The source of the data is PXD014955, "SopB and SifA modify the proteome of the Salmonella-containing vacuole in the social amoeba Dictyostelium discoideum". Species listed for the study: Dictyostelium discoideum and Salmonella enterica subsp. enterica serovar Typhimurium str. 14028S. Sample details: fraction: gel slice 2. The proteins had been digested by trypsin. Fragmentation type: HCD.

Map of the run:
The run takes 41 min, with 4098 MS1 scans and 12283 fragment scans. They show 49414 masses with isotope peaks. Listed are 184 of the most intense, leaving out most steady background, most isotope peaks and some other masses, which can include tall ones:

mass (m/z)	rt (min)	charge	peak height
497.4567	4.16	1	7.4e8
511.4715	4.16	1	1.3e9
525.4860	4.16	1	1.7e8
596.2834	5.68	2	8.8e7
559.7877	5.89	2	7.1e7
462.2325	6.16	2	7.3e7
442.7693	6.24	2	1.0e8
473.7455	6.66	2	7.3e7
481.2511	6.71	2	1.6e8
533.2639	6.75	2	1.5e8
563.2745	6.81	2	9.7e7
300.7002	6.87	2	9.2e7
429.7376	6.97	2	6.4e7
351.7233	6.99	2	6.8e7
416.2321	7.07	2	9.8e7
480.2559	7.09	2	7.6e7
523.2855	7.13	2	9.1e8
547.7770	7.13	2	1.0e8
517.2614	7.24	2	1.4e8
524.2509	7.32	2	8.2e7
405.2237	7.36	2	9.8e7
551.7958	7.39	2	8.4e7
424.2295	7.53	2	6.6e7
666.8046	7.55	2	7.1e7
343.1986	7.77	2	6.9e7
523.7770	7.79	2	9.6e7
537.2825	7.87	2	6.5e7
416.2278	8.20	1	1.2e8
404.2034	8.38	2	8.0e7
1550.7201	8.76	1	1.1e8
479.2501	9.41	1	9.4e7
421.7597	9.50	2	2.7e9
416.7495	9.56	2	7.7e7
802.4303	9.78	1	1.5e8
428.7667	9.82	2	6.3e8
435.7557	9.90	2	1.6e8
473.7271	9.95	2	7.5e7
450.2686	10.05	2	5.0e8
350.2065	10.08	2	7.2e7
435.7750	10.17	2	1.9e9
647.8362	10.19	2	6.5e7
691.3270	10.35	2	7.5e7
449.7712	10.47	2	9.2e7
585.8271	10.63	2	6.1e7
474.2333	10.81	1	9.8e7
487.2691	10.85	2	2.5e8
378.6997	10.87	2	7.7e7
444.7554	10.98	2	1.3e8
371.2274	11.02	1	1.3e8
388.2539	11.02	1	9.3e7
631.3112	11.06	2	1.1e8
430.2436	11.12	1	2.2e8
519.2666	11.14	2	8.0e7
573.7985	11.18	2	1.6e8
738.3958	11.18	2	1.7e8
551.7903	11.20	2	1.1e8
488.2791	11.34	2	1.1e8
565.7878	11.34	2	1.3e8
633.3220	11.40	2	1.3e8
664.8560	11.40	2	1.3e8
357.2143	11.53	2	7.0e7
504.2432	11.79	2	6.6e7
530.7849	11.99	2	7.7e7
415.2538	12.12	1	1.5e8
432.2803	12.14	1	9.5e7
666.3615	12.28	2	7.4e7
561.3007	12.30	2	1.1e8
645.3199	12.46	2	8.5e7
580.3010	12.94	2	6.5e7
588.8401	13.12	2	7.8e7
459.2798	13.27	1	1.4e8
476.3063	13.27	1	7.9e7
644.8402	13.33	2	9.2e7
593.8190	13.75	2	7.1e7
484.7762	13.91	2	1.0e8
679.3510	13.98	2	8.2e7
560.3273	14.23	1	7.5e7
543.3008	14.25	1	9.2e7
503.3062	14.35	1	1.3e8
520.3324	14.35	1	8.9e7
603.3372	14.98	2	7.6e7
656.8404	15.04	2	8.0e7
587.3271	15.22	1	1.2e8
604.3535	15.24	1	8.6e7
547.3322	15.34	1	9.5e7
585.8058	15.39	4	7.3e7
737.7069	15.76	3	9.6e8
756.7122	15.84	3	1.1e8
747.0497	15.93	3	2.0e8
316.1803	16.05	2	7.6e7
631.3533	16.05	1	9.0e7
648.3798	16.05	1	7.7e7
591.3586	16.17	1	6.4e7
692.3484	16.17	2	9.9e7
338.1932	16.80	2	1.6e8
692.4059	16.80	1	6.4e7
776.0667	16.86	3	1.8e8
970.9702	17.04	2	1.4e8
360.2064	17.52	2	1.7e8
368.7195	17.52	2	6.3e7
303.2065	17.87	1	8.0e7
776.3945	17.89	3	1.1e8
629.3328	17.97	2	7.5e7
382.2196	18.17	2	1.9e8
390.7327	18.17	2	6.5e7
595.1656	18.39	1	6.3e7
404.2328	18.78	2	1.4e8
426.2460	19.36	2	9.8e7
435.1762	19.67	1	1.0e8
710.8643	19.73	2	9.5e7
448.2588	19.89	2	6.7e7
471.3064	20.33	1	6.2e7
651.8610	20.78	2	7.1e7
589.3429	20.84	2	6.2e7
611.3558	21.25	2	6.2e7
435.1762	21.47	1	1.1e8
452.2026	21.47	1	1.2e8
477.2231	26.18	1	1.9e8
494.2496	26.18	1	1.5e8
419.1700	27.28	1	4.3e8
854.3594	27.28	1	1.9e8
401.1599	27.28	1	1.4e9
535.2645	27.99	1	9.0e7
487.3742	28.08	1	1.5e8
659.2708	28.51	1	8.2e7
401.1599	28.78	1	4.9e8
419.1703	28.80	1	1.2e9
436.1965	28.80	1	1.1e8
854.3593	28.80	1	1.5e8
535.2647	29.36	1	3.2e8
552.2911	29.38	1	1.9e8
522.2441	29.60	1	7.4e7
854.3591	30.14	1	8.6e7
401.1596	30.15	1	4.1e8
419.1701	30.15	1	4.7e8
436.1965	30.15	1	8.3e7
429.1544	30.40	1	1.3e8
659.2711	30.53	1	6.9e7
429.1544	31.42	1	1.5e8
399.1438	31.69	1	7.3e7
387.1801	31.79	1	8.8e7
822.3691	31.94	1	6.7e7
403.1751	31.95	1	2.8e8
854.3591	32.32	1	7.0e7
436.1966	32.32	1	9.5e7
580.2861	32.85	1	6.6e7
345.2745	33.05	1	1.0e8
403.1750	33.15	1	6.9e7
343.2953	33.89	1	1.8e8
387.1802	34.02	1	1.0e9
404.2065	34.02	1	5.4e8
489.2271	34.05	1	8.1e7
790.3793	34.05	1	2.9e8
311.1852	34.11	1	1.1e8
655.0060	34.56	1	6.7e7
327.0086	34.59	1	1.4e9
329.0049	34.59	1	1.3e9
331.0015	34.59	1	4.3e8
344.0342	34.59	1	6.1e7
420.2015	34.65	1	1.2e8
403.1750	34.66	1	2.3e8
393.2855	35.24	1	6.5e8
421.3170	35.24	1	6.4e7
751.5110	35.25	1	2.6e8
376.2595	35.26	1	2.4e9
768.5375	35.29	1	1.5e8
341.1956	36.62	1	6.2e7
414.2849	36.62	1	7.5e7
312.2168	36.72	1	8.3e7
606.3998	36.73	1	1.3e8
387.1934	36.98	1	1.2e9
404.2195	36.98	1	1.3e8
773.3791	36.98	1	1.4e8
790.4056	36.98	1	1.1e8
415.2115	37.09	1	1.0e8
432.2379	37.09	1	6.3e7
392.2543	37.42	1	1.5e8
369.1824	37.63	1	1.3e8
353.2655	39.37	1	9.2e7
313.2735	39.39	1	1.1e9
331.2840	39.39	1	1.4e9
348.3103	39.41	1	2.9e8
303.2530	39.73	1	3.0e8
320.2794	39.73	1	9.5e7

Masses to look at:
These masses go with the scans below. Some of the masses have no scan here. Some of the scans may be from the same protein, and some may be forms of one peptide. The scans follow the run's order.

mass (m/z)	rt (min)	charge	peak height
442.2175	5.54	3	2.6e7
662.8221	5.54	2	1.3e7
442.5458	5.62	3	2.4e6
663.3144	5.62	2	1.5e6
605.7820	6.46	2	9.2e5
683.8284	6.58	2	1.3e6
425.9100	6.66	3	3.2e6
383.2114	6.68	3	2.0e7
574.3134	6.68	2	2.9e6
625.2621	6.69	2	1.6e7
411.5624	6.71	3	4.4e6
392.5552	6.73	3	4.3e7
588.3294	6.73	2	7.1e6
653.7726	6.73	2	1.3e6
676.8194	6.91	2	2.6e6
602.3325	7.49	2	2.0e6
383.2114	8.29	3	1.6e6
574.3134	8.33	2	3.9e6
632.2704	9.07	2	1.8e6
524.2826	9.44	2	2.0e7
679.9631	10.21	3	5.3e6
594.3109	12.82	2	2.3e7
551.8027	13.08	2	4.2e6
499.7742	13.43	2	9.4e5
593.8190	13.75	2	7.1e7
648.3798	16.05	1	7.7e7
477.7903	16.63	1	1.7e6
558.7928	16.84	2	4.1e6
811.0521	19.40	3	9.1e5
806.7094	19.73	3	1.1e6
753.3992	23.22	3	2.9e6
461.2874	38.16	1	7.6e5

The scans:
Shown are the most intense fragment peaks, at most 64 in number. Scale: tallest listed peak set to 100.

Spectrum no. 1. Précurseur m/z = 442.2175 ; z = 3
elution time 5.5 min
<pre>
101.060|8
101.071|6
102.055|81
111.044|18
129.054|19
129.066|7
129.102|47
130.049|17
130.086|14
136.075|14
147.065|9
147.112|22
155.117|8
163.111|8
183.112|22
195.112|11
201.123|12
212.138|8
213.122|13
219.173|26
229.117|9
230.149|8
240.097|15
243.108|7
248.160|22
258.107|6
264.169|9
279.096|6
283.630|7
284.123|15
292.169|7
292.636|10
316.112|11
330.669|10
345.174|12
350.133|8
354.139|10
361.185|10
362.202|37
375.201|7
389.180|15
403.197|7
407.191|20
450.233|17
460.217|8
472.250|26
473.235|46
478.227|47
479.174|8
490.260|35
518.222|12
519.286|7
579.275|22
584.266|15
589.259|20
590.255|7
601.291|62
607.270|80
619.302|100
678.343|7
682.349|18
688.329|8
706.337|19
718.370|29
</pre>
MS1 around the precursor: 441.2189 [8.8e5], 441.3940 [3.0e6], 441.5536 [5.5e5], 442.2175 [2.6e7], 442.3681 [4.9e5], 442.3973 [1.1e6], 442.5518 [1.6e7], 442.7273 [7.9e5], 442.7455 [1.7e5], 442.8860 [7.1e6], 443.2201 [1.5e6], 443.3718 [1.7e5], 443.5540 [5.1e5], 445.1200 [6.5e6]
Ranked matches:
#1 KYDAEVEQNTK (0.99)
Peak annotations: 101.071 [Q immonium]; 102.055 [E immonium]; 129.102 [y1-18]; 130.086 [y1-17]; 136.075 [Y immonium]; 147.112 [y1]; 201.123 [int. EV-28]; 229.117 [int. EV]; 230.149 [y2-18]; 240.097 [int. EQ-18]; 243.108 [int. QN]; 248.160 [y2]; 258.107 [int. EQ]; 264.169 [a2]; 279.096 [int. YD]; 316.112 [int. DAE]; 345.174 [y3-17]; 350.133 [int. YDA]; 362.202 [y3]; 389.180 [b3-18]; 407.191 [b3]; 450.233 [a4]; 460.217 [b4-18]; 472.250 [y4-18]; 473.235 [y4-17]; 478.227 [b4]; 479.174 [int. YDAE]; 490.260 [y4]; 579.275 [a5]; 589.259 [b5-18]; 601.291 [y5-18]; 607.270 [b5]; 619.302 [y5]; 678.343 [a6]; 688.329 [b6-18]; 706.337 [b6]; 718.370 [y6]

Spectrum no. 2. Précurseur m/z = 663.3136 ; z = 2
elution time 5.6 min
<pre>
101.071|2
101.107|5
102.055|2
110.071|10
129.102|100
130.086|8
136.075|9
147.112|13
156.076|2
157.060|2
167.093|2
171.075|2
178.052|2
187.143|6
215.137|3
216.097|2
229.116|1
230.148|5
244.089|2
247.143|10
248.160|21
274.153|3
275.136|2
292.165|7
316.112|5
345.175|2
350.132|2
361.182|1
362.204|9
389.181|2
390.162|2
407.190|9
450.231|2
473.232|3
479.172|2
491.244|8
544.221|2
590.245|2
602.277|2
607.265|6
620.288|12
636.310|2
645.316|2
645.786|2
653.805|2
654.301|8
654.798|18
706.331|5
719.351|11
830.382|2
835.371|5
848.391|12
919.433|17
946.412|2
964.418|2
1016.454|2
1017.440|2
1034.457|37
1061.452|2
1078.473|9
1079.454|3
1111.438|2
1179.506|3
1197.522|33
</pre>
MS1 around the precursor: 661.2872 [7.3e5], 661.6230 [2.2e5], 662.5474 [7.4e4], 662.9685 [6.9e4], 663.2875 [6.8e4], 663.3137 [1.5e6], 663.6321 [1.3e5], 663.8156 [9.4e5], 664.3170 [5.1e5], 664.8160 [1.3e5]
Compared with scan 1, the neutral mass is about 0.98 Da heavier. Shared peaks include that scan's b3, b5, b6, y1, y2 and y3. Moved by the same mass: that scan's y4 to 491.244, y5 to 620.288, y6 to 719.351.
Ranked matches:
#1 KYDAEVEQ[Deamidated]NTK (0.98)
Peak annotations: 101.107 [a1]; 102.055 [E immonium]; 129.102 [y1-18]; 130.086 [y1-17]; 136.075 [Y immonium]; 147.112 [y1]; 216.097 [int. NT]; 229.116 [int. EV]; 230.148 [y2-18]; 244.089 [int. Q[Deamidated]N]; 248.160 [y2]; 274.153 [b2-18]; 275.136 [b2-17]; 292.165 [b2]; 316.112 [int. DAE]; 345.175 [y3-17]; 350.132 [int. YDA]; 362.204 [y3]; 389.181 [b3-18]; 390.162 [b3-17]; 407.190 [b3]; 473.232 [y4-18]; 479.172 [int. YDAE]; 491.244 [y4]; 590.245 [b5-17]; 602.277 [y5-18]; 607.265 [b5]; 620.288 [y5]; 654.301 [parent-18^2]; 654.798 [parent-17^2]; 706.331 [b6]; 719.351 [y6]; 830.382 [y7-18]; 835.371 [b7]; 848.391 [y7]; 919.433 [y8]; 946.412 [b8-18]; 964.418 [b8]; 1016.454 [y9-18]; 1017.440 [y9-17]; 1034.457 [y9]; 1061.452 [b9-17]; 1078.473 [b9]; 1179.506 [b10]; 1197.522 [y10]

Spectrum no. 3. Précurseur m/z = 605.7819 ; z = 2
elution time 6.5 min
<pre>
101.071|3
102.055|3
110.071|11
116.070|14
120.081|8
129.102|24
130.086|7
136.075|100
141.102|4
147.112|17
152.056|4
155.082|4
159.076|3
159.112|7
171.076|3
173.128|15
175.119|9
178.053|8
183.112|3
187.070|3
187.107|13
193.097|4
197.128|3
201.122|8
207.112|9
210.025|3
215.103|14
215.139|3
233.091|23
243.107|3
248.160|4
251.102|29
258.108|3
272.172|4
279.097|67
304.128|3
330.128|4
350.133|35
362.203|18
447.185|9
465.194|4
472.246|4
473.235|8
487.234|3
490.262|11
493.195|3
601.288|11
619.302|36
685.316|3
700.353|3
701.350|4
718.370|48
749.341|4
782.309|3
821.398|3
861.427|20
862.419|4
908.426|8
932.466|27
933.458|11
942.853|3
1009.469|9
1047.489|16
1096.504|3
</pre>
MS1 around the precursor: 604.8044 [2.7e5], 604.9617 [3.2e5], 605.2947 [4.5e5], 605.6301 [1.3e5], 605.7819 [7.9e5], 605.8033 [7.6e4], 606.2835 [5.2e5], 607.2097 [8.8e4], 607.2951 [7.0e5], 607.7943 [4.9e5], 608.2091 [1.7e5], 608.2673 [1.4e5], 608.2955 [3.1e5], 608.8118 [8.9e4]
Compared with scan 1, the neutral mass is about 114.08 Da lighter. The peaks in common include that scan's y1, y2, y3, y4, y5 and y6. Shifted by that mass: that scan's b5 to 493.195 (b4 here).
Ranked matches:
#1 YDAE[Methyl]VEQNTK (0.90)
Peak annotations: 101.071 [Q immonium]; 102.055 [E immonium]; 129.102 [y1-18]; 130.086 [y1-17]; 136.075 [Y immonium]; 147.112 [y1]; 159.076 [int. DA-28]; 187.070 [int. DA]; 187.107 [int. AE[Methyl]-28]; 215.103 [int. AE[Methyl]]; 243.107 [int. QN]; 248.160 [y2]; 251.102 [a2]; 258.108 [int. EQ]; 279.097 [b2]; 330.128 [int. DAE[Methyl]]; 350.133 [b3]; 362.203 [y3]; 465.194 [a4]; 472.246 [y4-18]; 473.235 [y4-17]; 490.262 [y4]; 493.195 [b4]; 601.288 [y5-18]; 619.302 [y5]; 700.353 [y6-18]; 701.350 [y6-17]; 718.370 [y6]; 861.427 [y7]; 932.466 [y8]; 1047.489 [y9]

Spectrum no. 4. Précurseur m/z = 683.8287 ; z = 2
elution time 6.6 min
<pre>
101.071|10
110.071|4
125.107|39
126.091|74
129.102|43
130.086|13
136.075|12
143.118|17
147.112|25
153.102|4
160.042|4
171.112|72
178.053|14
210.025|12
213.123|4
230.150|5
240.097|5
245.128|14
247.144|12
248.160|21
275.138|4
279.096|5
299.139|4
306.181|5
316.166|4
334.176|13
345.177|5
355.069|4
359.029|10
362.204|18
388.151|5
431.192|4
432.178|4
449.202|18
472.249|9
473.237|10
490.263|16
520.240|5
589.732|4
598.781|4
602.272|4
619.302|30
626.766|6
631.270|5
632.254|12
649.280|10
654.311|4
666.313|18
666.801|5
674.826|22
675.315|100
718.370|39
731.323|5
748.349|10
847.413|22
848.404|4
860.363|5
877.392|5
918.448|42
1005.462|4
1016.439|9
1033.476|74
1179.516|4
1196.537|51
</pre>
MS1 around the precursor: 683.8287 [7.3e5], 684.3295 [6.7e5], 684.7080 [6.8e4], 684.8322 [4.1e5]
Compared with scan 1, the neutral mass is about 42.01 Da heavier. Recurring here: that scan's y1, y2, y3, y4, y5 and y6. Moved by the same mass: that scan's b3 to 449.202, b4 to 520.240, b5 to 649.280, b6 to 748.349.
Ranked matches:
#1 [Acetyl]-KYDAEVEQNTK (0.90)
Peak annotations: 101.071 [Q immonium]; 129.102 [y1-18]; 130.086 [y1-17]; 136.075 [Y immonium]; 143.118 [a1]; 147.112 [y1]; 171.112 [b1]; 230.150 [y2-18]; 248.160 [y2]; 279.096 [int. YD]; 306.181 [a2]; 316.166 [b2-18]; 334.176 [b2]; 345.177 [y3-17]; 362.204 [y3]; 431.192 [b3-18]; 432.178 [b3-17]; 449.202 [b3]; 472.249 [y4-18]; 473.237 [y4-17]; 490.263 [y4]; 520.240 [b4]; 602.272 [y5-17]; 619.302 [y5]; 631.270 [b5-18]; 632.254 [b5-17]; 649.280 [b5]; 674.826 [parent-18^2]; 675.315 [parent-17^2]; 718.370 [y6]; 731.323 [b6-17]; 748.349 [b6]; 847.413 [y7]; 860.363 [b7-17]; 877.392 [b7]; 918.448 [y8]; 1033.476 [y9]; 1179.516 [y10-17]; 1196.537 [y10]

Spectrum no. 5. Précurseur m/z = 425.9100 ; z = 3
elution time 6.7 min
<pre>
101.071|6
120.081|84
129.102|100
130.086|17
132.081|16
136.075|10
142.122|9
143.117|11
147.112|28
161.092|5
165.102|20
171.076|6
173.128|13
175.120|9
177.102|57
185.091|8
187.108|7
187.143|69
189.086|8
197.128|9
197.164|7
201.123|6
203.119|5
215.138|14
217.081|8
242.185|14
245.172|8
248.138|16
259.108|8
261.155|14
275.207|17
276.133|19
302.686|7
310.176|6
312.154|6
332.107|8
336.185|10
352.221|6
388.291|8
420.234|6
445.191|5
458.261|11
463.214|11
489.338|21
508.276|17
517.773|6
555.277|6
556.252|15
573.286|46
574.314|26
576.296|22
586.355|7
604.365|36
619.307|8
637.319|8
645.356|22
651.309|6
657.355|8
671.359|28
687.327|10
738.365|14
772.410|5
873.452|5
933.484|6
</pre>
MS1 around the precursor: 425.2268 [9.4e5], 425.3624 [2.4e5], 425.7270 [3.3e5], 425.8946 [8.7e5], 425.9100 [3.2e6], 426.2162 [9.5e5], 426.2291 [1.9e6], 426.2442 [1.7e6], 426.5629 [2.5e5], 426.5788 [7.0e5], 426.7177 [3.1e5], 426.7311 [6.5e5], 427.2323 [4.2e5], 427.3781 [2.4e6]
Ranked matches:
#1 KLTDDVDTLKK (0.99)
Peak annotations: 129.102 [y1-18]; 130.086 [y1-17]; 147.112 [y1]; 242.185 [b2]; 245.172 [y4^2]; 275.207 [y2]; 302.686 [y5^2]; 332.107 [int. TDD]; 352.221 [y6^2]; 388.291 [y3]; 420.234 [parent-17^3]; 445.191 [int. LTDD]; 458.261 [b4]; 489.338 [y4]; 517.773 [y9^2]; 555.277 [b5-18]; 573.286 [b5]; 574.314 [y10^2]; 586.355 [y5-18]; 604.365 [y5]; 933.484 [y8]

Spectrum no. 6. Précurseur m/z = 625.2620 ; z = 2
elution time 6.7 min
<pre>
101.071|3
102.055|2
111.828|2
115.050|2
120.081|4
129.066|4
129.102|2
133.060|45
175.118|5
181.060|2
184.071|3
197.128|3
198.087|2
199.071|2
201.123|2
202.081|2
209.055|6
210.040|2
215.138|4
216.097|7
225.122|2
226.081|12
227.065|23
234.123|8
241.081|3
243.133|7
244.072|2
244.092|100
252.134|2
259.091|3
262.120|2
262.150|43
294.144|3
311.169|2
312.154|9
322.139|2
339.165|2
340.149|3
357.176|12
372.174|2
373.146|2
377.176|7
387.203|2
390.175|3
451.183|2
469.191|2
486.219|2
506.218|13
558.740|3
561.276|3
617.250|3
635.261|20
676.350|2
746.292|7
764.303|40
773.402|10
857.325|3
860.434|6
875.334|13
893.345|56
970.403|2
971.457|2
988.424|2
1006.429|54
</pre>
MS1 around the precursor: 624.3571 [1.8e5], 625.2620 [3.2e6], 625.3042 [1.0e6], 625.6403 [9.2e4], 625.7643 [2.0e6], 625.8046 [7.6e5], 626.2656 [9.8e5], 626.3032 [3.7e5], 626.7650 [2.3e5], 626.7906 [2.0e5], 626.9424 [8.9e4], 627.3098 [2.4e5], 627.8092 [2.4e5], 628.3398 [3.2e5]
Ranked matches:
#1 DQLEEEEDSR (0.99)
Peak annotations: 101.071 [Q immonium]; 102.055 [E immonium]; 175.118 [y1]; 215.138 [int. LE-28]; 216.097 [a2]; 225.122 [int. LE-18]; 226.081 [b2-18]; 227.065 [b2-17]; 241.081 [int. EE-18]; 243.133 [int. LE]; 244.092 [b2]; 259.091 [int. EE]; 262.150 [y2]; 339.165 [b3-18]; 340.149 [b3-17]; 357.176 [b3]; 372.174 [int. LEE]; 377.176 [y3]; 469.191 [b4-17]; 486.219 [b4]; 506.218 [y4]; 558.740 [y9-18^2]; 617.250 [y5-18]; 635.261 [y5]; 746.292 [y6-18]; 764.303 [y6]; 875.334 [y7-18]; 893.345 [y7]; 988.424 [y8-18]; 1006.429 [y8]

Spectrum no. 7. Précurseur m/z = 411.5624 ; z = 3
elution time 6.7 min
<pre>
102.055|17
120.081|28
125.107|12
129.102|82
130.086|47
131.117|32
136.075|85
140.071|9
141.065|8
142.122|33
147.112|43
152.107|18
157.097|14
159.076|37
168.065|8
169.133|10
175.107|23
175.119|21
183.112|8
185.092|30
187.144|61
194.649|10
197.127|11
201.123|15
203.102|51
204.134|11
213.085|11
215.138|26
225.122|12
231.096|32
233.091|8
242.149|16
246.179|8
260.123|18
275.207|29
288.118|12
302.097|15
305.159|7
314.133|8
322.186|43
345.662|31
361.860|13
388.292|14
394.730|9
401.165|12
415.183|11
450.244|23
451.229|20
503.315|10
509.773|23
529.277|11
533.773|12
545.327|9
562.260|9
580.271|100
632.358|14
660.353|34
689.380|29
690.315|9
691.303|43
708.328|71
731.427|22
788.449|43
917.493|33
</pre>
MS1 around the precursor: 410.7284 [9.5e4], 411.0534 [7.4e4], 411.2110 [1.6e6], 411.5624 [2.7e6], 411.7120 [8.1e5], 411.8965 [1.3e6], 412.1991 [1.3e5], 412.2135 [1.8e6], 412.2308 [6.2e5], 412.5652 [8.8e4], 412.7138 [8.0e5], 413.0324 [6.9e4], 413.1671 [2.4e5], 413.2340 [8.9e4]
Ranked matches:
#1 LTTEVE[Carbamidomethyl]DIKK (0.60)
#2 LTTE[Carbamidomethyl]VEDIKK (0.05)
#3 something unlisted (0.35)
Too few site-determining ions to place the modification firmly.
Peak annotations under the best match: 102.055 [E immonium]; 129.102 [y1-18]; 130.086 [y1-17]; 147.112 [y1]; 187.144 [a2]; 194.649 [y3^2]; 197.127 [b2-18]; 215.138 [b2]; 275.207 [y2]; 388.292 [y3]; 394.730 [y6^2]; 401.165 [int. VE[Carbamidomethyl]D]; 415.183 [int. EVE[Carbamidomethyl]]; 450.244 [y7-18^2]; 503.315 [y4]; 509.773 [y8^2]; 689.380 [y5]; 788.449 [y6]; 917.493 [y7]

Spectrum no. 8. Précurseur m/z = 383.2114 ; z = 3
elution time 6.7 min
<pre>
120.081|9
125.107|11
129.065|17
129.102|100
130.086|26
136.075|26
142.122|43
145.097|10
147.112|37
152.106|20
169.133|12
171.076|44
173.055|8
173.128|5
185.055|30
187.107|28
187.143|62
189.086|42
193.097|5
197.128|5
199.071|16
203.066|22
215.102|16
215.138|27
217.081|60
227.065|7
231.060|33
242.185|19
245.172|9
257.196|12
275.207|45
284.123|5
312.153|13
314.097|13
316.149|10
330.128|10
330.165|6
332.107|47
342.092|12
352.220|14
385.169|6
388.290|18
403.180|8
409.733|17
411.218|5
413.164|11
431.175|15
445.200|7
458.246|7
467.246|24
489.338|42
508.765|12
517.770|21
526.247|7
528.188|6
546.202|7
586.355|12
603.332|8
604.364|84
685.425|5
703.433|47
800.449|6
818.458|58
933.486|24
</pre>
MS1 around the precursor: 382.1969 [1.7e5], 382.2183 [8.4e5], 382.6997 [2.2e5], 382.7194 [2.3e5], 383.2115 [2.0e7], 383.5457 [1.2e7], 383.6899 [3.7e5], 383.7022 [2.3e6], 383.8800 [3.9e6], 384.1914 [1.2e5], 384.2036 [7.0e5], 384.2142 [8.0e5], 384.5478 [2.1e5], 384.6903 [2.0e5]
Relative to scan 5, the neutral mass is about 128.10 Da lighter. Recurring here: scan 5's y2, y3, y4, y4^2, y5, y6^2, y8 and y9^2. Shifted by that mass: scan 5's b4 to 330.165 (b3 here).
Ranked matches:
#1 LTDDVDTLKK (0.99)
Peak annotations: 129.102 [y1-18]; 130.086 [y1-17]; 147.112 [y1]; 187.107 [int. DV-28]; 187.143 [a2]; 189.086 [int. TD-28]; 197.128 [b2-18]; 199.071 [int. TD-18]; 203.066 [int. DD-28]; 215.102 [int. DV]; 215.138 [b2]; 217.081 [int. TD]; 231.060 [int. DD]; 242.185 [int. LK]; 245.172 [y4^2]; 257.196 [y2-18]; 275.207 [y2]; 312.153 [b3-18]; 314.097 [int. TDD-18]; 316.149 [int. VDT]; 330.128 [int. DDV]; 330.165 [b3]; 332.107 [int. TDD]; 352.220 [y6^2]; 388.290 [y3]; 409.733 [y7^2]; 431.175 [int. TDDV]; 467.246 [y8^2]; 489.338 [y4]; 508.765 [y9-18^2]; 517.770 [y9^2]; 526.247 [b5-18]; 586.355 [y5-18]; 604.364 [y5]; 685.425 [y6-18]; 703.433 [y6]; 800.449 [y7-18]; 818.458 [y7]; 933.486 [y8]

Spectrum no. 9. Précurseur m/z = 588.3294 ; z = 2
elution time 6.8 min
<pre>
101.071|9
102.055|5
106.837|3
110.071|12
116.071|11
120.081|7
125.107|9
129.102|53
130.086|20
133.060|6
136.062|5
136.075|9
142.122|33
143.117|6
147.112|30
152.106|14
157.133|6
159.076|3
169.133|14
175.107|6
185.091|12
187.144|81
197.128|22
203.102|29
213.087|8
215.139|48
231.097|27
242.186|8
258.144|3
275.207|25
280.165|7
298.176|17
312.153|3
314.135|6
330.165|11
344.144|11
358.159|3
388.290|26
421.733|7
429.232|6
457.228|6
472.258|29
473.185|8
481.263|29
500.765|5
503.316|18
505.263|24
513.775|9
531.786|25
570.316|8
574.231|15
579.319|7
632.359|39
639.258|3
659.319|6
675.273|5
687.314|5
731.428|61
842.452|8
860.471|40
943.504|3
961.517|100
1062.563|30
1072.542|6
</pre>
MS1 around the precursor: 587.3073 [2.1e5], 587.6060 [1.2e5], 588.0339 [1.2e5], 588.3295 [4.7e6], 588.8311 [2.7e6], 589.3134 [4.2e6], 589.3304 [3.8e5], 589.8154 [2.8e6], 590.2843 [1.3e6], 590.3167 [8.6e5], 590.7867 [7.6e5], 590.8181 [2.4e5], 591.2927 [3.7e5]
Ranked matches:
#1 LTTEVEDIKK (0.99)
Peak annotations: 102.055 [E immonium]; 129.102 [y1-18]; 130.086 [y1-17]; 147.112 [y1]; 175.107 [int. TT-28]; 185.091 [int. TT-18]; 187.144 [a2]; 197.128 [b2-18]; 203.102 [int. TT]; 213.087 [int. TE-18]; 215.139 [b2]; 231.097 [int. TE]; 242.186 [int. IK]; 275.207 [y2]; 298.176 [b3-18]; 312.153 [int. TEV-18]; 330.165 [int. TEV]; 344.144 [int. VED]; 358.159 [int. EVE]; 388.290 [y3]; 421.733 [y7-18^2]; 457.228 [int. VEDI]; 472.258 [y8-18^2]; 473.185 [int. EVED]; 481.263 [y8^2]; 503.316 [y4]; 531.786 [y9^2]; 579.319 [parent-18^2]; 632.359 [y5]; 731.428 [y6]; 842.452 [y7-18]; 860.471 [y7]; 943.504 [y8-18]; 961.517 [y8]; 1062.563 [y9]

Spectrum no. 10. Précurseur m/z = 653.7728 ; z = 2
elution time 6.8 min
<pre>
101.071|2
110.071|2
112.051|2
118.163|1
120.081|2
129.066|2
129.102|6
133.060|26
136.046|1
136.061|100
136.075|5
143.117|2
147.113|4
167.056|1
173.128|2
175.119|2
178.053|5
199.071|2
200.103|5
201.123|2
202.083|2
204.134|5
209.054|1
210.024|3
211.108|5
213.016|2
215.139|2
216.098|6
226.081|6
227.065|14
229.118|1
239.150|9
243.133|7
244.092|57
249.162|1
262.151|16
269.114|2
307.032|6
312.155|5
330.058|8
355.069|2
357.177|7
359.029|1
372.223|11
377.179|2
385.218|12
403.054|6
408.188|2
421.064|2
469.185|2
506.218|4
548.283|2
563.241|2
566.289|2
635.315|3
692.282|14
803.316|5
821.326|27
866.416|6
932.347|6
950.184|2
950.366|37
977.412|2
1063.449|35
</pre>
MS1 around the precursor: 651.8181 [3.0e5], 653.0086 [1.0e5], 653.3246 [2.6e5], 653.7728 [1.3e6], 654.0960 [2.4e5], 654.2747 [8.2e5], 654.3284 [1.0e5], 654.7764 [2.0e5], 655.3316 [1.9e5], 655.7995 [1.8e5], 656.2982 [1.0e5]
Compared with scan 6, this peptide measures about 57.02 Da heavier. The peaks in common include scan 6's b2, b3, y1, y2, y3 and y4. Moved by the same mass: scan 6's y5 to 692.282, y6 to 821.326, y7 to 950.366, y8 to 1063.449.
Ranked matches:
#1 DQLEEE[Carbamidomethyl]EDSR (0.50)
#2 DQLEEEE[Carbamidomethyl]DSR (0.20)
#3 something unlisted (0.30)
Too few site-determining ions to place the modification firmly.
Peak annotations under the best match: 101.071 [Q immonium]; 175.119 [y1]; 215.139 [int. LE-28]; 216.098 [a2]; 226.081 [b2-18]; 227.065 [b2-17]; 243.133 [int. LE]; 244.092 [b2]; 262.151 [y2]; 357.177 [b3]; 377.179 [y3]; 469.185 [b4-17]; 506.218 [y4]; 692.282 [y5]; 803.316 [y6-18]; 821.326 [y6]; 932.347 [y7-18]; 950.366 [y7]; 1063.449 [y8]

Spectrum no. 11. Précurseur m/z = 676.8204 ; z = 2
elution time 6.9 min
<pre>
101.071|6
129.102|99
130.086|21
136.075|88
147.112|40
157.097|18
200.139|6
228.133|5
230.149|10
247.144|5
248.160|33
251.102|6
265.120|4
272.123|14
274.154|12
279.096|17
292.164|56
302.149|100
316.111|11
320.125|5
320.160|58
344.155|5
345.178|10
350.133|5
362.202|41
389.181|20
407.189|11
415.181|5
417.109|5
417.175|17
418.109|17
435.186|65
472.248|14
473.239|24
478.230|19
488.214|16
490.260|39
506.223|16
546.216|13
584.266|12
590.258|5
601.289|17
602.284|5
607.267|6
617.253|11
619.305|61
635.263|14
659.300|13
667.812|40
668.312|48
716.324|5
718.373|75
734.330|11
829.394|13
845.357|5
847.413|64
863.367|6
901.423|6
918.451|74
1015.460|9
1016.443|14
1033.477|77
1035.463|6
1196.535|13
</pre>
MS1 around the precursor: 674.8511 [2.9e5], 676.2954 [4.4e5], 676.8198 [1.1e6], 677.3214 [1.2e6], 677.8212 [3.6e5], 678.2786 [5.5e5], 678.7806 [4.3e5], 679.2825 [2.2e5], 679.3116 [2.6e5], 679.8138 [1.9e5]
Compared with scan 1, the neutral mass is about 28.00 Da heavier. Shared peaks include scan 1's y1, y2, y3, y4, y5 and y6. Shifted by that mass: that scan's b3 to 435.186, b4 to 506.223, b5 to 635.263, b6 to 734.330.
Ranked matches:
#1 [Formyl]-KYDAEVEQNTK (0.90)
Peak annotations: 101.071 [Q immonium]; 129.102 [a1]; 130.086 [y1-17]; 136.075 [Y immonium]; 147.112 [y1]; 157.097 [b1]; 230.149 [y2-18]; 248.160 [y2]; 251.102 [int. YD-28]; 279.096 [int. YD]; 292.164 [a2]; 302.149 [b2-18]; 316.111 [int. DAE]; 320.160 [b2]; 344.155 [int. QNT]; 345.178 [y3-17]; 350.133 [int. YDA]; 362.202 [y3]; 407.189 [a3]; 415.181 [int. DAEV]; 417.175 [b3-18]; 435.186 [b3]; 472.248 [y4-18]; 473.239 [y4-17]; 478.230 [a4]; 488.214 [b4-18]; 490.260 [y4]; 506.223 [b4]; 590.258 [y10-17^2]; 601.289 [y5-18]; 607.267 [a5]; 617.253 [b5-18]; 619.305 [y5]; 635.263 [b5]; 667.812 [parent-18^2]; 668.312 [parent-18^2+i]; 716.324 [b6-18]; 718.373 [y6]; 734.330 [b6]; 845.357 [b7-18]; 847.413 [y7]; 901.423 [y8-17]; 918.451 [y8]; 1015.460 [y9-18]; 1016.443 [y9-17]; 1033.477 [y9]; 1196.535 [y10]

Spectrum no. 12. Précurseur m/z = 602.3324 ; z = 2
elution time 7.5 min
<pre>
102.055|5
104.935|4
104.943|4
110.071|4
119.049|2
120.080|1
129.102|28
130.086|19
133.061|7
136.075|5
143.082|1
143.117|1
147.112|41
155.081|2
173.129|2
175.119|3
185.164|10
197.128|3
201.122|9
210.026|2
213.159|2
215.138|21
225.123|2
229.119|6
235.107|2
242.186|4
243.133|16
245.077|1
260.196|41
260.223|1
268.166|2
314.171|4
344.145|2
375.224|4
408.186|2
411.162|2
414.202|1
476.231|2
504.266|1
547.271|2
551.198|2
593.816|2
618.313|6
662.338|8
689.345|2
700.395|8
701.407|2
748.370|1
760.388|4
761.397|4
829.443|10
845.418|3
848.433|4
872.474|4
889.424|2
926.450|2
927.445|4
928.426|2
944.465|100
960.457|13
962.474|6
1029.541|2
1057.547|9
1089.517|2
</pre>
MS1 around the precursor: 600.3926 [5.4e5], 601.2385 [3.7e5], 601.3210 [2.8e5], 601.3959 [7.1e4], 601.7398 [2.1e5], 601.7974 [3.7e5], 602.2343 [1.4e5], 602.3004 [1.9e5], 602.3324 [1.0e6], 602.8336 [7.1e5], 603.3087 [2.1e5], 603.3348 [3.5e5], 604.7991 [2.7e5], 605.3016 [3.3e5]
Ranked matches:
#1 RLTTEVEDIK (0.75)
#2 something unlisted (0.25)
Peak annotations: 102.055 [E immonium]; 129.102 [y1-18]; 130.086 [y1-17]; 147.112 [y1]; 197.128 [int. LT-18]; 201.122 [int. EV-28]; 215.138 [int. LT]; 229.119 [int. EV]; 242.186 [y2-18]; 245.077 [int. ED]; 260.196 [y2]; 344.145 [int. VED]; 375.224 [y3]; 504.266 [y4]; 593.816 [parent-17^2]; 700.395 [b6]; 829.443 [b7]; 926.450 [b8-18]; 927.445 [b8-17]; 944.465 [b8]; 1029.541 [y9-18]; 1057.547 [b9]

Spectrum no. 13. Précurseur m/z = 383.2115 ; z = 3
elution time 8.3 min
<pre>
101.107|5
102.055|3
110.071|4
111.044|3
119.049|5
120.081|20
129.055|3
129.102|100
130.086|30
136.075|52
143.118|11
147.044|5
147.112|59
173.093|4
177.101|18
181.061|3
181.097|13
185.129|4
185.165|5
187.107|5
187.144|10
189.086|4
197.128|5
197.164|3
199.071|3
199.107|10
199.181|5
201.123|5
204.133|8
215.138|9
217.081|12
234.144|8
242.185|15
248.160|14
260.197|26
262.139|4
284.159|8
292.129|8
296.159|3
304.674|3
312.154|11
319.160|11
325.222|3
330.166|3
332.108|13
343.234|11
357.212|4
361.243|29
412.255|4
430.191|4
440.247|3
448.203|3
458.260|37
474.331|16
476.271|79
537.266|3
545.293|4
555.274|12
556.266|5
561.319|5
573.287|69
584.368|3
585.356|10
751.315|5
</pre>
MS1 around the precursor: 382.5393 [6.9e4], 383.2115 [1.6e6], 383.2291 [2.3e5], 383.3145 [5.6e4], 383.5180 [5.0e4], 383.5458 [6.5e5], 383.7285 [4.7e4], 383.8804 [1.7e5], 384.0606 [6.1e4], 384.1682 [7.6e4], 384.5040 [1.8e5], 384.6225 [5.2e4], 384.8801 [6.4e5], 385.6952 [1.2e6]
Against scan 5, this peptide measures about 128.10 Da lighter. Recurring here: scan 5's b2, b4, b5 and y1. Moved by the same mass: that scan's y3 to 260.197 (y2 here), y4 to 361.243 (y3 here), y5 to 476.271 (y4 here).
Ranked matches:
#1 KLTDDVDTLK (0.99)
Peak annotations: 101.107 [a1]; 129.102 [y1-18]; 130.086 [y1-17]; 147.112 [y1]; 187.144 [int. LT-28]; 189.086 [int. TD-28]; 197.128 [int. LT-18]; 199.071 [int. TD-18]; 215.138 [int. LT]; 217.081 [int. TD]; 242.185 [b2]; 260.197 [y2]; 312.154 [int. LTD-18]; 325.222 [b3-18]; 330.166 [int. LTD]; 332.108 [int. TDD]; 343.234 [b3]; 361.243 [y3]; 440.247 [b4-18]; 458.260 [b4]; 476.271 [y4]; 545.293 [a5]; 555.274 [b5-18]; 556.266 [b5-17]; 573.287 [b5]

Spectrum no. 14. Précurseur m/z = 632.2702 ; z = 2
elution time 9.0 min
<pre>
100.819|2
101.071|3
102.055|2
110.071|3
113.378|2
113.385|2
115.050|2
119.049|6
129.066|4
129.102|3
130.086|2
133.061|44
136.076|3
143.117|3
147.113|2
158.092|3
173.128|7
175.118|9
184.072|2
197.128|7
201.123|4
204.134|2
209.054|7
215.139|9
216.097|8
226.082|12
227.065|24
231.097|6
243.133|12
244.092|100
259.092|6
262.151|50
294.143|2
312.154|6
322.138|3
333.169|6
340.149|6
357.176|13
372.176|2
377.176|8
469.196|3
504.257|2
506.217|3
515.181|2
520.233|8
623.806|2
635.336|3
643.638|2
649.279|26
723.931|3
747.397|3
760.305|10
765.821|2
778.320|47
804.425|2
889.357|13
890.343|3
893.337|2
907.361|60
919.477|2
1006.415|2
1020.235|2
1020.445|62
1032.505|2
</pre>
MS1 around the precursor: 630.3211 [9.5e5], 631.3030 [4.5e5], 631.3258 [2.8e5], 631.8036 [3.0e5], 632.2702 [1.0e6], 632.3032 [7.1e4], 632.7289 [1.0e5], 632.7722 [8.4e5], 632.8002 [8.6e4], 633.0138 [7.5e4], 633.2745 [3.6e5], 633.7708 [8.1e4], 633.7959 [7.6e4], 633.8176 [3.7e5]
Compared with scan 6, the neutral mass is about 14.02 Da heavier. The peaks in common include scan 6's b2, b3, y1, y2 and y3. Shifted by that mass: scan 6's y4 to 520.233, y5 to 649.279, y6 to 778.320, y7 to 907.361, y8 to 1020.445.
Ranked matches:
#1 DQLEEEE[Methyl]DSR (0.65)
#2 DQLEEE[Methyl]EDSR (0.20)
Too few site-determining ions to place the modification firmly.
Peak annotations under the best match: 101.071 [Q immonium]; 102.055 [E immonium]; 158.092 [y1-17]; 175.118 [y1]; 215.139 [int. LE-28]; 216.097 [a2]; 226.082 [b2-18]; 227.065 [b2-17]; 231.097 [int. EE-28]; 243.133 [int. LE]; 244.092 [b2]; 259.092 [int. EE]; 262.151 [y2]; 340.149 [b3-17]; 357.176 [b3]; 372.176 [int. LEE]; 377.176 [y3]; 469.196 [b4-17]; 520.233 [y4]; 649.279 [y5]; 760.305 [y6-18]; 778.320 [y6]; 889.357 [y7-18]; 890.343 [y7-17]; 907.361 [y7]; 1020.445 [y8]

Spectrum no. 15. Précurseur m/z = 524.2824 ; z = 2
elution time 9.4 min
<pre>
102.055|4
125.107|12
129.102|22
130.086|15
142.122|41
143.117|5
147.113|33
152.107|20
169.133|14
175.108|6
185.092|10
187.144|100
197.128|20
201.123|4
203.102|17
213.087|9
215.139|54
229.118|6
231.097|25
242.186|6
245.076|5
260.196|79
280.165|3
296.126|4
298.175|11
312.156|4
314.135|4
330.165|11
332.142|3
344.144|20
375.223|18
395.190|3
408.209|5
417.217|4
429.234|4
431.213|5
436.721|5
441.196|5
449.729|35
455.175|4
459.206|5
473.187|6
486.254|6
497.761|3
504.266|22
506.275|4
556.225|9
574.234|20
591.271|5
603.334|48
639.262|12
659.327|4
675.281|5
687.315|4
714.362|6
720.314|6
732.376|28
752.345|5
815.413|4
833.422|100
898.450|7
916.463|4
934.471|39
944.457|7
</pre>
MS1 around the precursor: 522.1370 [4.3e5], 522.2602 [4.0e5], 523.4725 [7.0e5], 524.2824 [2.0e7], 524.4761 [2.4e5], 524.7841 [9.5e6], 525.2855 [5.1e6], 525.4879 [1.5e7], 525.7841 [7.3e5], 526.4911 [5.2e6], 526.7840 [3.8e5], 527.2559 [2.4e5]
Compared with scan 9, this peptide measures about 128.09 Da lighter. Shared peaks include that scan's b2 and y1. Shifted by that mass: that scan's y3 to 260.196 (y2 here), y4 to 375.223 (y3 here), y5 to 504.266 (y4 here), y6 to 603.334 (y5 here), y7 to 732.376 (y6 here).
Ranked matches:
#1 LTTEVEDIK (0.99)
Peak annotations: 102.055 [E immonium]; 129.102 [y1-18]; 130.086 [y1-17]; 147.113 [y1]; 175.108 [int. TT-28]; 185.092 [int. TT-18]; 187.144 [a2]; 197.128 [b2-18]; 201.123 [int. EV-28]; 203.102 [int. TT]; 213.087 [int. TE-18]; 215.139 [b2]; 229.118 [int. EV]; 231.097 [int. TE]; 242.186 [y2-18]; 245.076 [int. ED]; 260.196 [y2]; 298.175 [b3-18]; 312.156 [int. TEV-18]; 314.135 [int. TTE-18]; 330.165 [int. TEV]; 332.142 [int. TTE]; 344.144 [int. VED]; 375.223 [y3]; 408.209 [y7-18^2]; 417.217 [y7^2]; 431.213 [int. TTEV]; 459.206 [int. TEVE]; 473.187 [int. EVED]; 486.254 [y4-18]; 504.266 [y4]; 603.334 [y5]; 714.362 [y6-18]; 732.376 [y6]; 815.413 [y7-18]; 833.422 [y7]; 916.463 [y8-18]; 934.471 [y8]

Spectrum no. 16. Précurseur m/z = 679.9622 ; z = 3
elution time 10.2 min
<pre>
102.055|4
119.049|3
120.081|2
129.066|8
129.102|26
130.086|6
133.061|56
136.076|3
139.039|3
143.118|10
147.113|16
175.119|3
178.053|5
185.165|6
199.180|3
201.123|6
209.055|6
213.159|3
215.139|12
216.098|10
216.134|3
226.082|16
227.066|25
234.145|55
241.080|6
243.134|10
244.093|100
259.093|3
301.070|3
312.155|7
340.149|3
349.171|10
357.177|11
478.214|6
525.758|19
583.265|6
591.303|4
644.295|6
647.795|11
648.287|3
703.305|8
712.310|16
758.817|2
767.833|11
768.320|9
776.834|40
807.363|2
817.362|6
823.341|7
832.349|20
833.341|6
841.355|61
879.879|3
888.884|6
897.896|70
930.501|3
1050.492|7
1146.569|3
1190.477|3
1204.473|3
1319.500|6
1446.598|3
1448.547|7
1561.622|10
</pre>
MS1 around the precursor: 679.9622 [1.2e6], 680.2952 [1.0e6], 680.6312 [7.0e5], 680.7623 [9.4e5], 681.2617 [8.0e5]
Ranked matches:
#1 DQLEEEEDSRSELEDSK (0.99)
Peak annotations: 102.055 [E immonium]; 129.102 [y1-18]; 130.086 [y1-17]; 147.113 [y1]; 215.139 [int. LE-28]; 216.098 [a2]; 216.134 [y2-18]; 226.082 [b2-18]; 227.066 [b2-17]; 234.145 [y2]; 241.080 [int. EE-18]; 243.134 [int. LE]; 244.093 [b2]; 259.093 [int. EE]; 340.149 [b3-17]; 349.171 [y3]; 357.177 [b3]; 478.214 [y4]; 525.758 [y9^2]; 583.265 [y10^2]; 591.303 [y5]; 647.795 [y11^2]; 712.310 [y12^2]; 767.833 [y13-18^2]; 768.320 [y13-17^2]; 776.834 [y13^2]; 832.349 [y14-18^2]; 841.355 [y14^2]; 888.884 [y15-18^2]; 897.896 [y15^2]

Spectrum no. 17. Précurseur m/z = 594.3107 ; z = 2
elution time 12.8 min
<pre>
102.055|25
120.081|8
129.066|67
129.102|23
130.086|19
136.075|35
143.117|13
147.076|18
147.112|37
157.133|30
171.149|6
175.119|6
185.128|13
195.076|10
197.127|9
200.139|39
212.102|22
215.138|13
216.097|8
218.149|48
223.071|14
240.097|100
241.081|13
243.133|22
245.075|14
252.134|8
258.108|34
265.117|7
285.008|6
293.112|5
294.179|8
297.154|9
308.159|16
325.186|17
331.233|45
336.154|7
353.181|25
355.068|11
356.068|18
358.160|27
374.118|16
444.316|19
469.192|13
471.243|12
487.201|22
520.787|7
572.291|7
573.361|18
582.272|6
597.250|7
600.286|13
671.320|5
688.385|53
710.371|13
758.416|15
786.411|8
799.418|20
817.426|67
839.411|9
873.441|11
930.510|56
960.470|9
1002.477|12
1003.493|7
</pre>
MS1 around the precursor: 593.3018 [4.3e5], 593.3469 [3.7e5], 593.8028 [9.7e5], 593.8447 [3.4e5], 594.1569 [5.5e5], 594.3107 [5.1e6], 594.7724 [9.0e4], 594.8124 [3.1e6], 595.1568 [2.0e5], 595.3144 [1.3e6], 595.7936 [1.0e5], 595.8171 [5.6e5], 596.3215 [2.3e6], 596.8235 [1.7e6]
Ranked matches:
#1 EQLEDEILAK (0.99)
Peak annotations: 102.055 [a1]; 129.102 [y1-18]; 130.086 [y1-17]; 147.112 [y1]; 157.133 [int. LA-28]; 185.128 [int. LA]; 200.139 [y2-18]; 215.138 [int. LE-28]; 218.149 [y2]; 240.097 [b2-18]; 241.081 [b2-17]; 243.133 [int. LE]; 245.075 [int. ED]; 258.108 [b2]; 331.233 [y3]; 353.181 [b3-18]; 358.160 [int. LED]; 374.118 [int. EDE]; 444.316 [y4]; 471.243 [int. DEIL]; 487.201 [int. LEDE]; 520.787 [y9-18^2]; 573.361 [y5]; 597.250 [b5-18]; 688.385 [y6]; 799.418 [y7-18]; 817.426 [y7]; 930.510 [y8]

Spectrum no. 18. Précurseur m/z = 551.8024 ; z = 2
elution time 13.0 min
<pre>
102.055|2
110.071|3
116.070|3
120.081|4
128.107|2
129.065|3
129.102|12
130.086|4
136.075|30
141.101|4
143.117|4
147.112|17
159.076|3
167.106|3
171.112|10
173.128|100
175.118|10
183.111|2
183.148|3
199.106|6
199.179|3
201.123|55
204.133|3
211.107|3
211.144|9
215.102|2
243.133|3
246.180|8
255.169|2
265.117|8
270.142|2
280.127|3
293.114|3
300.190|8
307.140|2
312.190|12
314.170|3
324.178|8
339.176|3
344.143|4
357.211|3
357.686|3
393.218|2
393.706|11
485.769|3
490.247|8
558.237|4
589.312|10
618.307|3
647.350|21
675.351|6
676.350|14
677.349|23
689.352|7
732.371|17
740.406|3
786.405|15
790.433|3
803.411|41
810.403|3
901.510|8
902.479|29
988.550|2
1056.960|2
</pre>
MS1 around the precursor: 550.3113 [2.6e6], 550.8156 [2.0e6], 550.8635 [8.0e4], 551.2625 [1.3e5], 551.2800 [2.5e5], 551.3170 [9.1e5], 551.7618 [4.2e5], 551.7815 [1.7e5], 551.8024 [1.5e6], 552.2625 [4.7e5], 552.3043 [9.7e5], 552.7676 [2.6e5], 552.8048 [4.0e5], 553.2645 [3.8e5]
Ranked matches:
#1 SLVAE[Methyl]VDEVK (0.90)
Peak annotations: 102.055 [E immonium]; 129.102 [y1-18]; 130.086 [y1-17]; 143.117 [int. VA-28]; 147.112 [y1]; 171.112 [int. VA]; 173.128 [a2]; 183.111 [b2-18]; 201.123 [b2]; 215.102 [int. AE[Methyl]]; 243.133 [int. E[Methyl]V]; 246.180 [y2]; 300.190 [b3]; 314.170 [int. VAE[Methyl]]; 344.143 [int. VDE]; 357.211 [y3-18]; 357.686 [y6-18^2]; 490.247 [y4]; 589.312 [y5]; 732.371 [y6]; 803.411 [y7]; 902.479 [y8]

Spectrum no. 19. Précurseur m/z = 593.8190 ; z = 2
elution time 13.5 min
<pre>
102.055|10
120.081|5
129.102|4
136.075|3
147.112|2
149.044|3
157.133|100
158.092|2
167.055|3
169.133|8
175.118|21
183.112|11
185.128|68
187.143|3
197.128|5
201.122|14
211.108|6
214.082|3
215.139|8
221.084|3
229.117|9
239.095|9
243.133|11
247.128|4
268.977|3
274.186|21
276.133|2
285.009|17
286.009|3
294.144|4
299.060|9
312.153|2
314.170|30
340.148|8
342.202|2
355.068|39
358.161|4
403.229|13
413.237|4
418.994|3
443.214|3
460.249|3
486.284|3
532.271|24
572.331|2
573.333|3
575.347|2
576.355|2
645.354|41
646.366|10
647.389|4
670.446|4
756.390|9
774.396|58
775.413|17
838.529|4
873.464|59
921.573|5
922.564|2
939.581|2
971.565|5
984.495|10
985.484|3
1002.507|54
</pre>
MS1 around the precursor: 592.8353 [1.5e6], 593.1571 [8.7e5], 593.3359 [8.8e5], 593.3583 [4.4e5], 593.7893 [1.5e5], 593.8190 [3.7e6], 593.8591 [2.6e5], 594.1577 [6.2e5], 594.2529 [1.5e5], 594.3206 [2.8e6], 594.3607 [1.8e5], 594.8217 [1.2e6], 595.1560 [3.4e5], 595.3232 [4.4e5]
Ranked matches:
#1 ALEVELEEVR (0.99)
Peak annotations: 102.055 [E immonium]; 157.133 [a2]; 158.092 [y1-17]; 175.118 [y1]; 185.128 [b2]; 201.122 [int. EV-28]; 211.108 [int. EV-18]; 215.139 [int. LE-28]; 229.117 [int. EV]; 243.133 [int. LE]; 274.186 [y2]; 314.170 [b3]; 340.148 [int. EVE-18]; 342.202 [int. LEV]; 358.161 [int. EVE]; 403.229 [y3]; 413.237 [b4]; 532.271 [y4]; 645.354 [y5]; 756.390 [y6-18]; 774.396 [y6]; 873.464 [y7]; 984.495 [y8-18]; 985.484 [y8-17]; 1002.507 [y8]

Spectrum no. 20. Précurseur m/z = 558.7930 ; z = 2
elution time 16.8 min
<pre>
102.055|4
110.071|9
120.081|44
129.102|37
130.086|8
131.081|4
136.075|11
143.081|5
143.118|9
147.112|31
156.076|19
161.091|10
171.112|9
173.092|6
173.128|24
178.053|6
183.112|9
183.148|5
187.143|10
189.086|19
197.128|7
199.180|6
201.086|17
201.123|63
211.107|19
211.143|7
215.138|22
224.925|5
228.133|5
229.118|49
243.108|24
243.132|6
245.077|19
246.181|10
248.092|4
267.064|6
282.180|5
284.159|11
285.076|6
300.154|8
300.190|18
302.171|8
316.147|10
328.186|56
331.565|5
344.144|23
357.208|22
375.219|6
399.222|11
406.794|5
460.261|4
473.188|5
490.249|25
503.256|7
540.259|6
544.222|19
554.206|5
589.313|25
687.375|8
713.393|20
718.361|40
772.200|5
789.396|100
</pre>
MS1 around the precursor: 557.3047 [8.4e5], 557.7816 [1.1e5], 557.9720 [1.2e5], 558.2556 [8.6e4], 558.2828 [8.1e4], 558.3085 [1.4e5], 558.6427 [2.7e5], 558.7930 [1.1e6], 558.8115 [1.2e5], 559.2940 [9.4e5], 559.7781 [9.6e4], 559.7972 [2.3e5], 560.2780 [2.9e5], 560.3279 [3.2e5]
Relative to scan 18, this peptide measures about 13.98 Da heavier. Recurring here: scan 18's y1, y2, y4 and y5.
Ranked matches:
#1 [Formyl]-SLVAEVDEVK (0.85)
#2 something unlisted (0.15)
Peak annotations: 102.055 [E immonium]; 129.102 [y1-18]; 130.086 [y1-17]; 143.118 [int. VA-28]; 147.112 [y1]; 171.112 [int. VA]; 173.092 [int. AE-28]; 201.086 [int. AE]; 201.123 [a2]; 211.107 [b2-18]; 229.118 [b2]; 245.077 [int. DE]; 246.181 [y2]; 300.154 [int. VAE]; 300.190 [a3]; 328.186 [b3]; 344.144 [int. EVD]; 357.208 [y3-18]; 375.219 [y3]; 399.222 [b4]; 473.188 [int. EVDE]; 490.249 [y4]; 589.313 [y5]; 718.361 [y6]; 789.396 [y7]

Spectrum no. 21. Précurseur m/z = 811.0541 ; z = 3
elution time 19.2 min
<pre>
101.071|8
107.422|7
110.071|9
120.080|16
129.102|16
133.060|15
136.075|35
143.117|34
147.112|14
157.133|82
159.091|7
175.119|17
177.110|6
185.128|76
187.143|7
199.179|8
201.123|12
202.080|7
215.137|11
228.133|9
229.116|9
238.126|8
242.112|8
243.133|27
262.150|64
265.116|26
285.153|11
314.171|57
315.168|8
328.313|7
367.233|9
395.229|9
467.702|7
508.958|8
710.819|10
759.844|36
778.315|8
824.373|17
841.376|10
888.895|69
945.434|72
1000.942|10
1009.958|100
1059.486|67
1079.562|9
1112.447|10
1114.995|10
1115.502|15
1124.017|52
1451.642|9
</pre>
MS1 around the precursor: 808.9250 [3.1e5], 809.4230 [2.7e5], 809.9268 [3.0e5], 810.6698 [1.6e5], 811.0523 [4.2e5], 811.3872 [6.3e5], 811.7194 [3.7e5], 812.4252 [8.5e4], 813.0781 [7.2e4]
Ranked matches:
#1 ALEVELEEVRDQLEE[Methyl]EEDSR (0.30)
#2 ALEVELEEVRDQLEEE[Methyl]EDSR (0.30)
#3 ALEVELEEVRDQLEEEE[Methyl]DSR (0.30)
#4 something unlisted (0.10)
Too few site-determining ions to place the modification firmly.
Peak annotations under the best match: 101.071 [Q immonium]; 157.133 [a2]; 175.119 [y1]; 185.128 [b2]; 201.123 [int. EV-28]; 215.137 [int. LE-28]; 229.116 [int. EV]; 243.133 [int. LE]; 262.150 [y2]; 314.171 [b3]; 395.229 [b4-18]; 759.844 [y12^2]; 778.315 [y6]; 824.373 [y13^2]; 888.895 [y14^2]; 945.434 [y15^2]; 1000.942 [y16-18^2]; 1009.958 [y16^2]; 1059.486 [y17^2]; 1114.995 [y18-18^2]; 1115.502 [y18-17^2]; 1124.017 [y18^2]

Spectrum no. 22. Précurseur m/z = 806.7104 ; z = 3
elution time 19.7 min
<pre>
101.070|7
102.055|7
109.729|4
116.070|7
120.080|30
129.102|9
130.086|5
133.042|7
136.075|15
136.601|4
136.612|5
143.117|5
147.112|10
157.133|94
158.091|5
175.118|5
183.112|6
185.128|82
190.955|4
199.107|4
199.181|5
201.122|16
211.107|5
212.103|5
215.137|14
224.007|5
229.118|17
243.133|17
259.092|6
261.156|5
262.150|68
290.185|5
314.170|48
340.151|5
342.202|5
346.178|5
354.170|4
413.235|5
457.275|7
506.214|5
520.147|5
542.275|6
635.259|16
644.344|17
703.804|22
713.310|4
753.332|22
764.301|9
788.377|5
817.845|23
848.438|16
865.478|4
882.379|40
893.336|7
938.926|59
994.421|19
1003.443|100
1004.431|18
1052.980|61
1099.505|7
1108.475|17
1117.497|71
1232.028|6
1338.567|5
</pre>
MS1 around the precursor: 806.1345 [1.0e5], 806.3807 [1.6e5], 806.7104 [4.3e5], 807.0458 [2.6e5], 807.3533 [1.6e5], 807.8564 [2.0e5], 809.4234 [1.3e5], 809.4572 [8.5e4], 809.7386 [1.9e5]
Compared with scan 6, the neutral mass is about 1168.60 Da heavier. Recurring here: scan 6's y1, y2, y4, y5, y6 and y7.
Ranked matches:
#1 ALEVELEEVRDQ[Deamidated]LEEEEDSR (0.95)
Peak annotations: 102.055 [E immonium]; 157.133 [a2]; 158.091 [y1-17]; 175.118 [y1]; 185.128 [b2]; 201.122 [int. EV-28]; 211.107 [int. EV-18]; 215.137 [int. LE-28]; 229.118 [int. EV]; 243.133 [int. LE]; 259.092 [int. EE]; 262.150 [y2]; 314.170 [b3]; 342.202 [int. LEV]; 413.235 [b4]; 506.214 [y4]; 542.275 [b5]; 635.259 [y5]; 703.804 [y11^2]; 753.332 [y12^2]; 764.301 [y6]; 817.845 [y13^2]; 882.379 [y14^2]; 893.336 [y7]; 938.926 [y15^2]; 994.421 [y16-18^2]; 1003.443 [y16^2]; 1052.980 [y17^2]; 1108.475 [y18-18^2]; 1117.497 [y18^2]

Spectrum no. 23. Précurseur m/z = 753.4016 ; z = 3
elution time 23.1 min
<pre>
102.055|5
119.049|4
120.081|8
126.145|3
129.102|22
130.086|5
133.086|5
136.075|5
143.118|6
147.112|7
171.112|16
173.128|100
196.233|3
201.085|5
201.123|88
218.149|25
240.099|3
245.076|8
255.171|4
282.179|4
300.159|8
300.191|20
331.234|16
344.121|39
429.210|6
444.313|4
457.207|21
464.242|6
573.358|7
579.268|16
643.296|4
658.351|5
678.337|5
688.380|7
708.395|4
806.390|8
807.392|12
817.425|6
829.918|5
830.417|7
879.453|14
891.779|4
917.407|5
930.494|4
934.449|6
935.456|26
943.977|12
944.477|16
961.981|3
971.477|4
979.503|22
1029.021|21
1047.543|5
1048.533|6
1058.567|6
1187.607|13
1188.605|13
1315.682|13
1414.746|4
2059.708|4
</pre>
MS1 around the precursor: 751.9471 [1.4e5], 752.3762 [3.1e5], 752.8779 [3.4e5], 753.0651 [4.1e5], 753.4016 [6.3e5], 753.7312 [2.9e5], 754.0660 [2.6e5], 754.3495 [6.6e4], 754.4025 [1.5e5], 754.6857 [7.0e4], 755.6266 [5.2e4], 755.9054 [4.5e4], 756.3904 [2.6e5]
Ranked matches:
#1 SLVAEVDEVKEQLEDEILAK picked at isotope +1 (0.99)
Peak annotations: 102.055 [E immonium]; 129.102 [y1-18]; 130.086 [y1-17]; 143.118 [int. VA-28]; 147.112 [y1]; 171.112 [int. VA]; 173.128 [a2]; 201.085 [int. AE]; 201.123 [b2]; 218.149 [y2]; 245.076 [int. DE]; 282.179 [b3-18]; 300.191 [b3]; 331.234 [y3]; 444.313 [y4]; 573.358 [y5]; 658.351 [y11^2]; 688.380 [y6]; 817.425 [y7]; 829.918 [y14^2]; 830.417 [y14^2+i]; 879.453 [y15^2]; 930.494 [y8]; 935.456 [y16-17^2]; 943.977 [y16^2]; 944.477 [y16^2+i]; 979.503 [y17^2]; 1029.021 [y18^2]; 1047.543 [b19-17^2]; 1058.567 [y9]; 1187.607 [y10]; 1188.605 [y10+i]; 1315.682 [y11]; 1414.746 [y12]

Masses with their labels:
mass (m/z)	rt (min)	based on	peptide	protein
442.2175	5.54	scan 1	KYDAEVEQNTK	mhcA
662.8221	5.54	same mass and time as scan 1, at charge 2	KYDAEVEQNTK	mhcA
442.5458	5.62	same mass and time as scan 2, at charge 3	KYDAEVEQ[Deamidated]NTK	mhcA
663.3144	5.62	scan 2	KYDAEVEQ[Deamidated]NTK	mhcA
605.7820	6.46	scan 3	YDAE[Methyl]VEQNTK	mhcA
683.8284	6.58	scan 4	[Acetyl]-KYDAEVEQNTK	mhcA
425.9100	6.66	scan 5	KLTDDVDTLKK	mhcA
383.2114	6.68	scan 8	LTDDVDTLKK	mhcA
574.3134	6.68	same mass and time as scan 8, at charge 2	LTDDVDTLKK	mhcA
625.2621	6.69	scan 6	DQLEEEEDSR	mhcA
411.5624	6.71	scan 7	LTTEVE[Carbamidomethyl]DIKK (uncertain)	mhcA, if the peptide is right
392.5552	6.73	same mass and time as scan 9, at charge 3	LTTEVEDIKK	mhcA
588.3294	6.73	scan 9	LTTEVEDIKK	mhcA
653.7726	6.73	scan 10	DQLEEE[Carbamidomethyl]EDSR (uncertain)	mhcA, if the peptide is right
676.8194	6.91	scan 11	[Formyl]-KYDAEVEQNTK	mhcA
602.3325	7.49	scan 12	RLTTEVEDIK (uncertain)	mhcA, if the peptide is right
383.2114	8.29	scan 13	KLTDDVDTLK	mhcA
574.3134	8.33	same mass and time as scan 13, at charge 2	KLTDDVDTLK	mhcA
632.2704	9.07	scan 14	DQLEEEE[Methyl]DSR (site uncertain)	mhcA
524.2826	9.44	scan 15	LTTEVEDIK	mhcA
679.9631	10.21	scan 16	DQLEEEEDSRSELEDSK	mhcA
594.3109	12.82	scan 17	EQLEDEILAK	mhcA
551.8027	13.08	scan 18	SLVAE[Methyl]VDEVK	mhcA
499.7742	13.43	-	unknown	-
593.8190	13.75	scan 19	ALEVELEEVR	mhcA
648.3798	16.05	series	likely an ethoxylated polymer, in a series with steps of C2H4O	-
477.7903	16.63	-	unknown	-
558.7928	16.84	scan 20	[Formyl]-SLVAEVDEVK	mhcA
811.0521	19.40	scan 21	ALEVELEEVRDQLEE[Methyl]EEDSR (site uncertain)	mhcA
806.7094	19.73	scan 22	ALEVELEEVRDQ[Deamidated]LEEEEDSR	mhcA
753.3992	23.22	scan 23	SLVAEVDEVKEQLEDEILAK picked at isotope +1	mhcA
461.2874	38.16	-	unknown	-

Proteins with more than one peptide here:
- Scans 1, 2, 3, 4, 5, 6, 8, 9, 11, 13, 14, 15, 16, 17, 18, 19, 20, 21, 22 and 23: 14 peptides of Myosin-2 heavy chain (mhcA, P08799). These scans cover residues 1675-1694, 1703-1729, 1732-1752 and 1759-1769 of its 2116 residues. Scans 7, 10 and 12 may belong here too.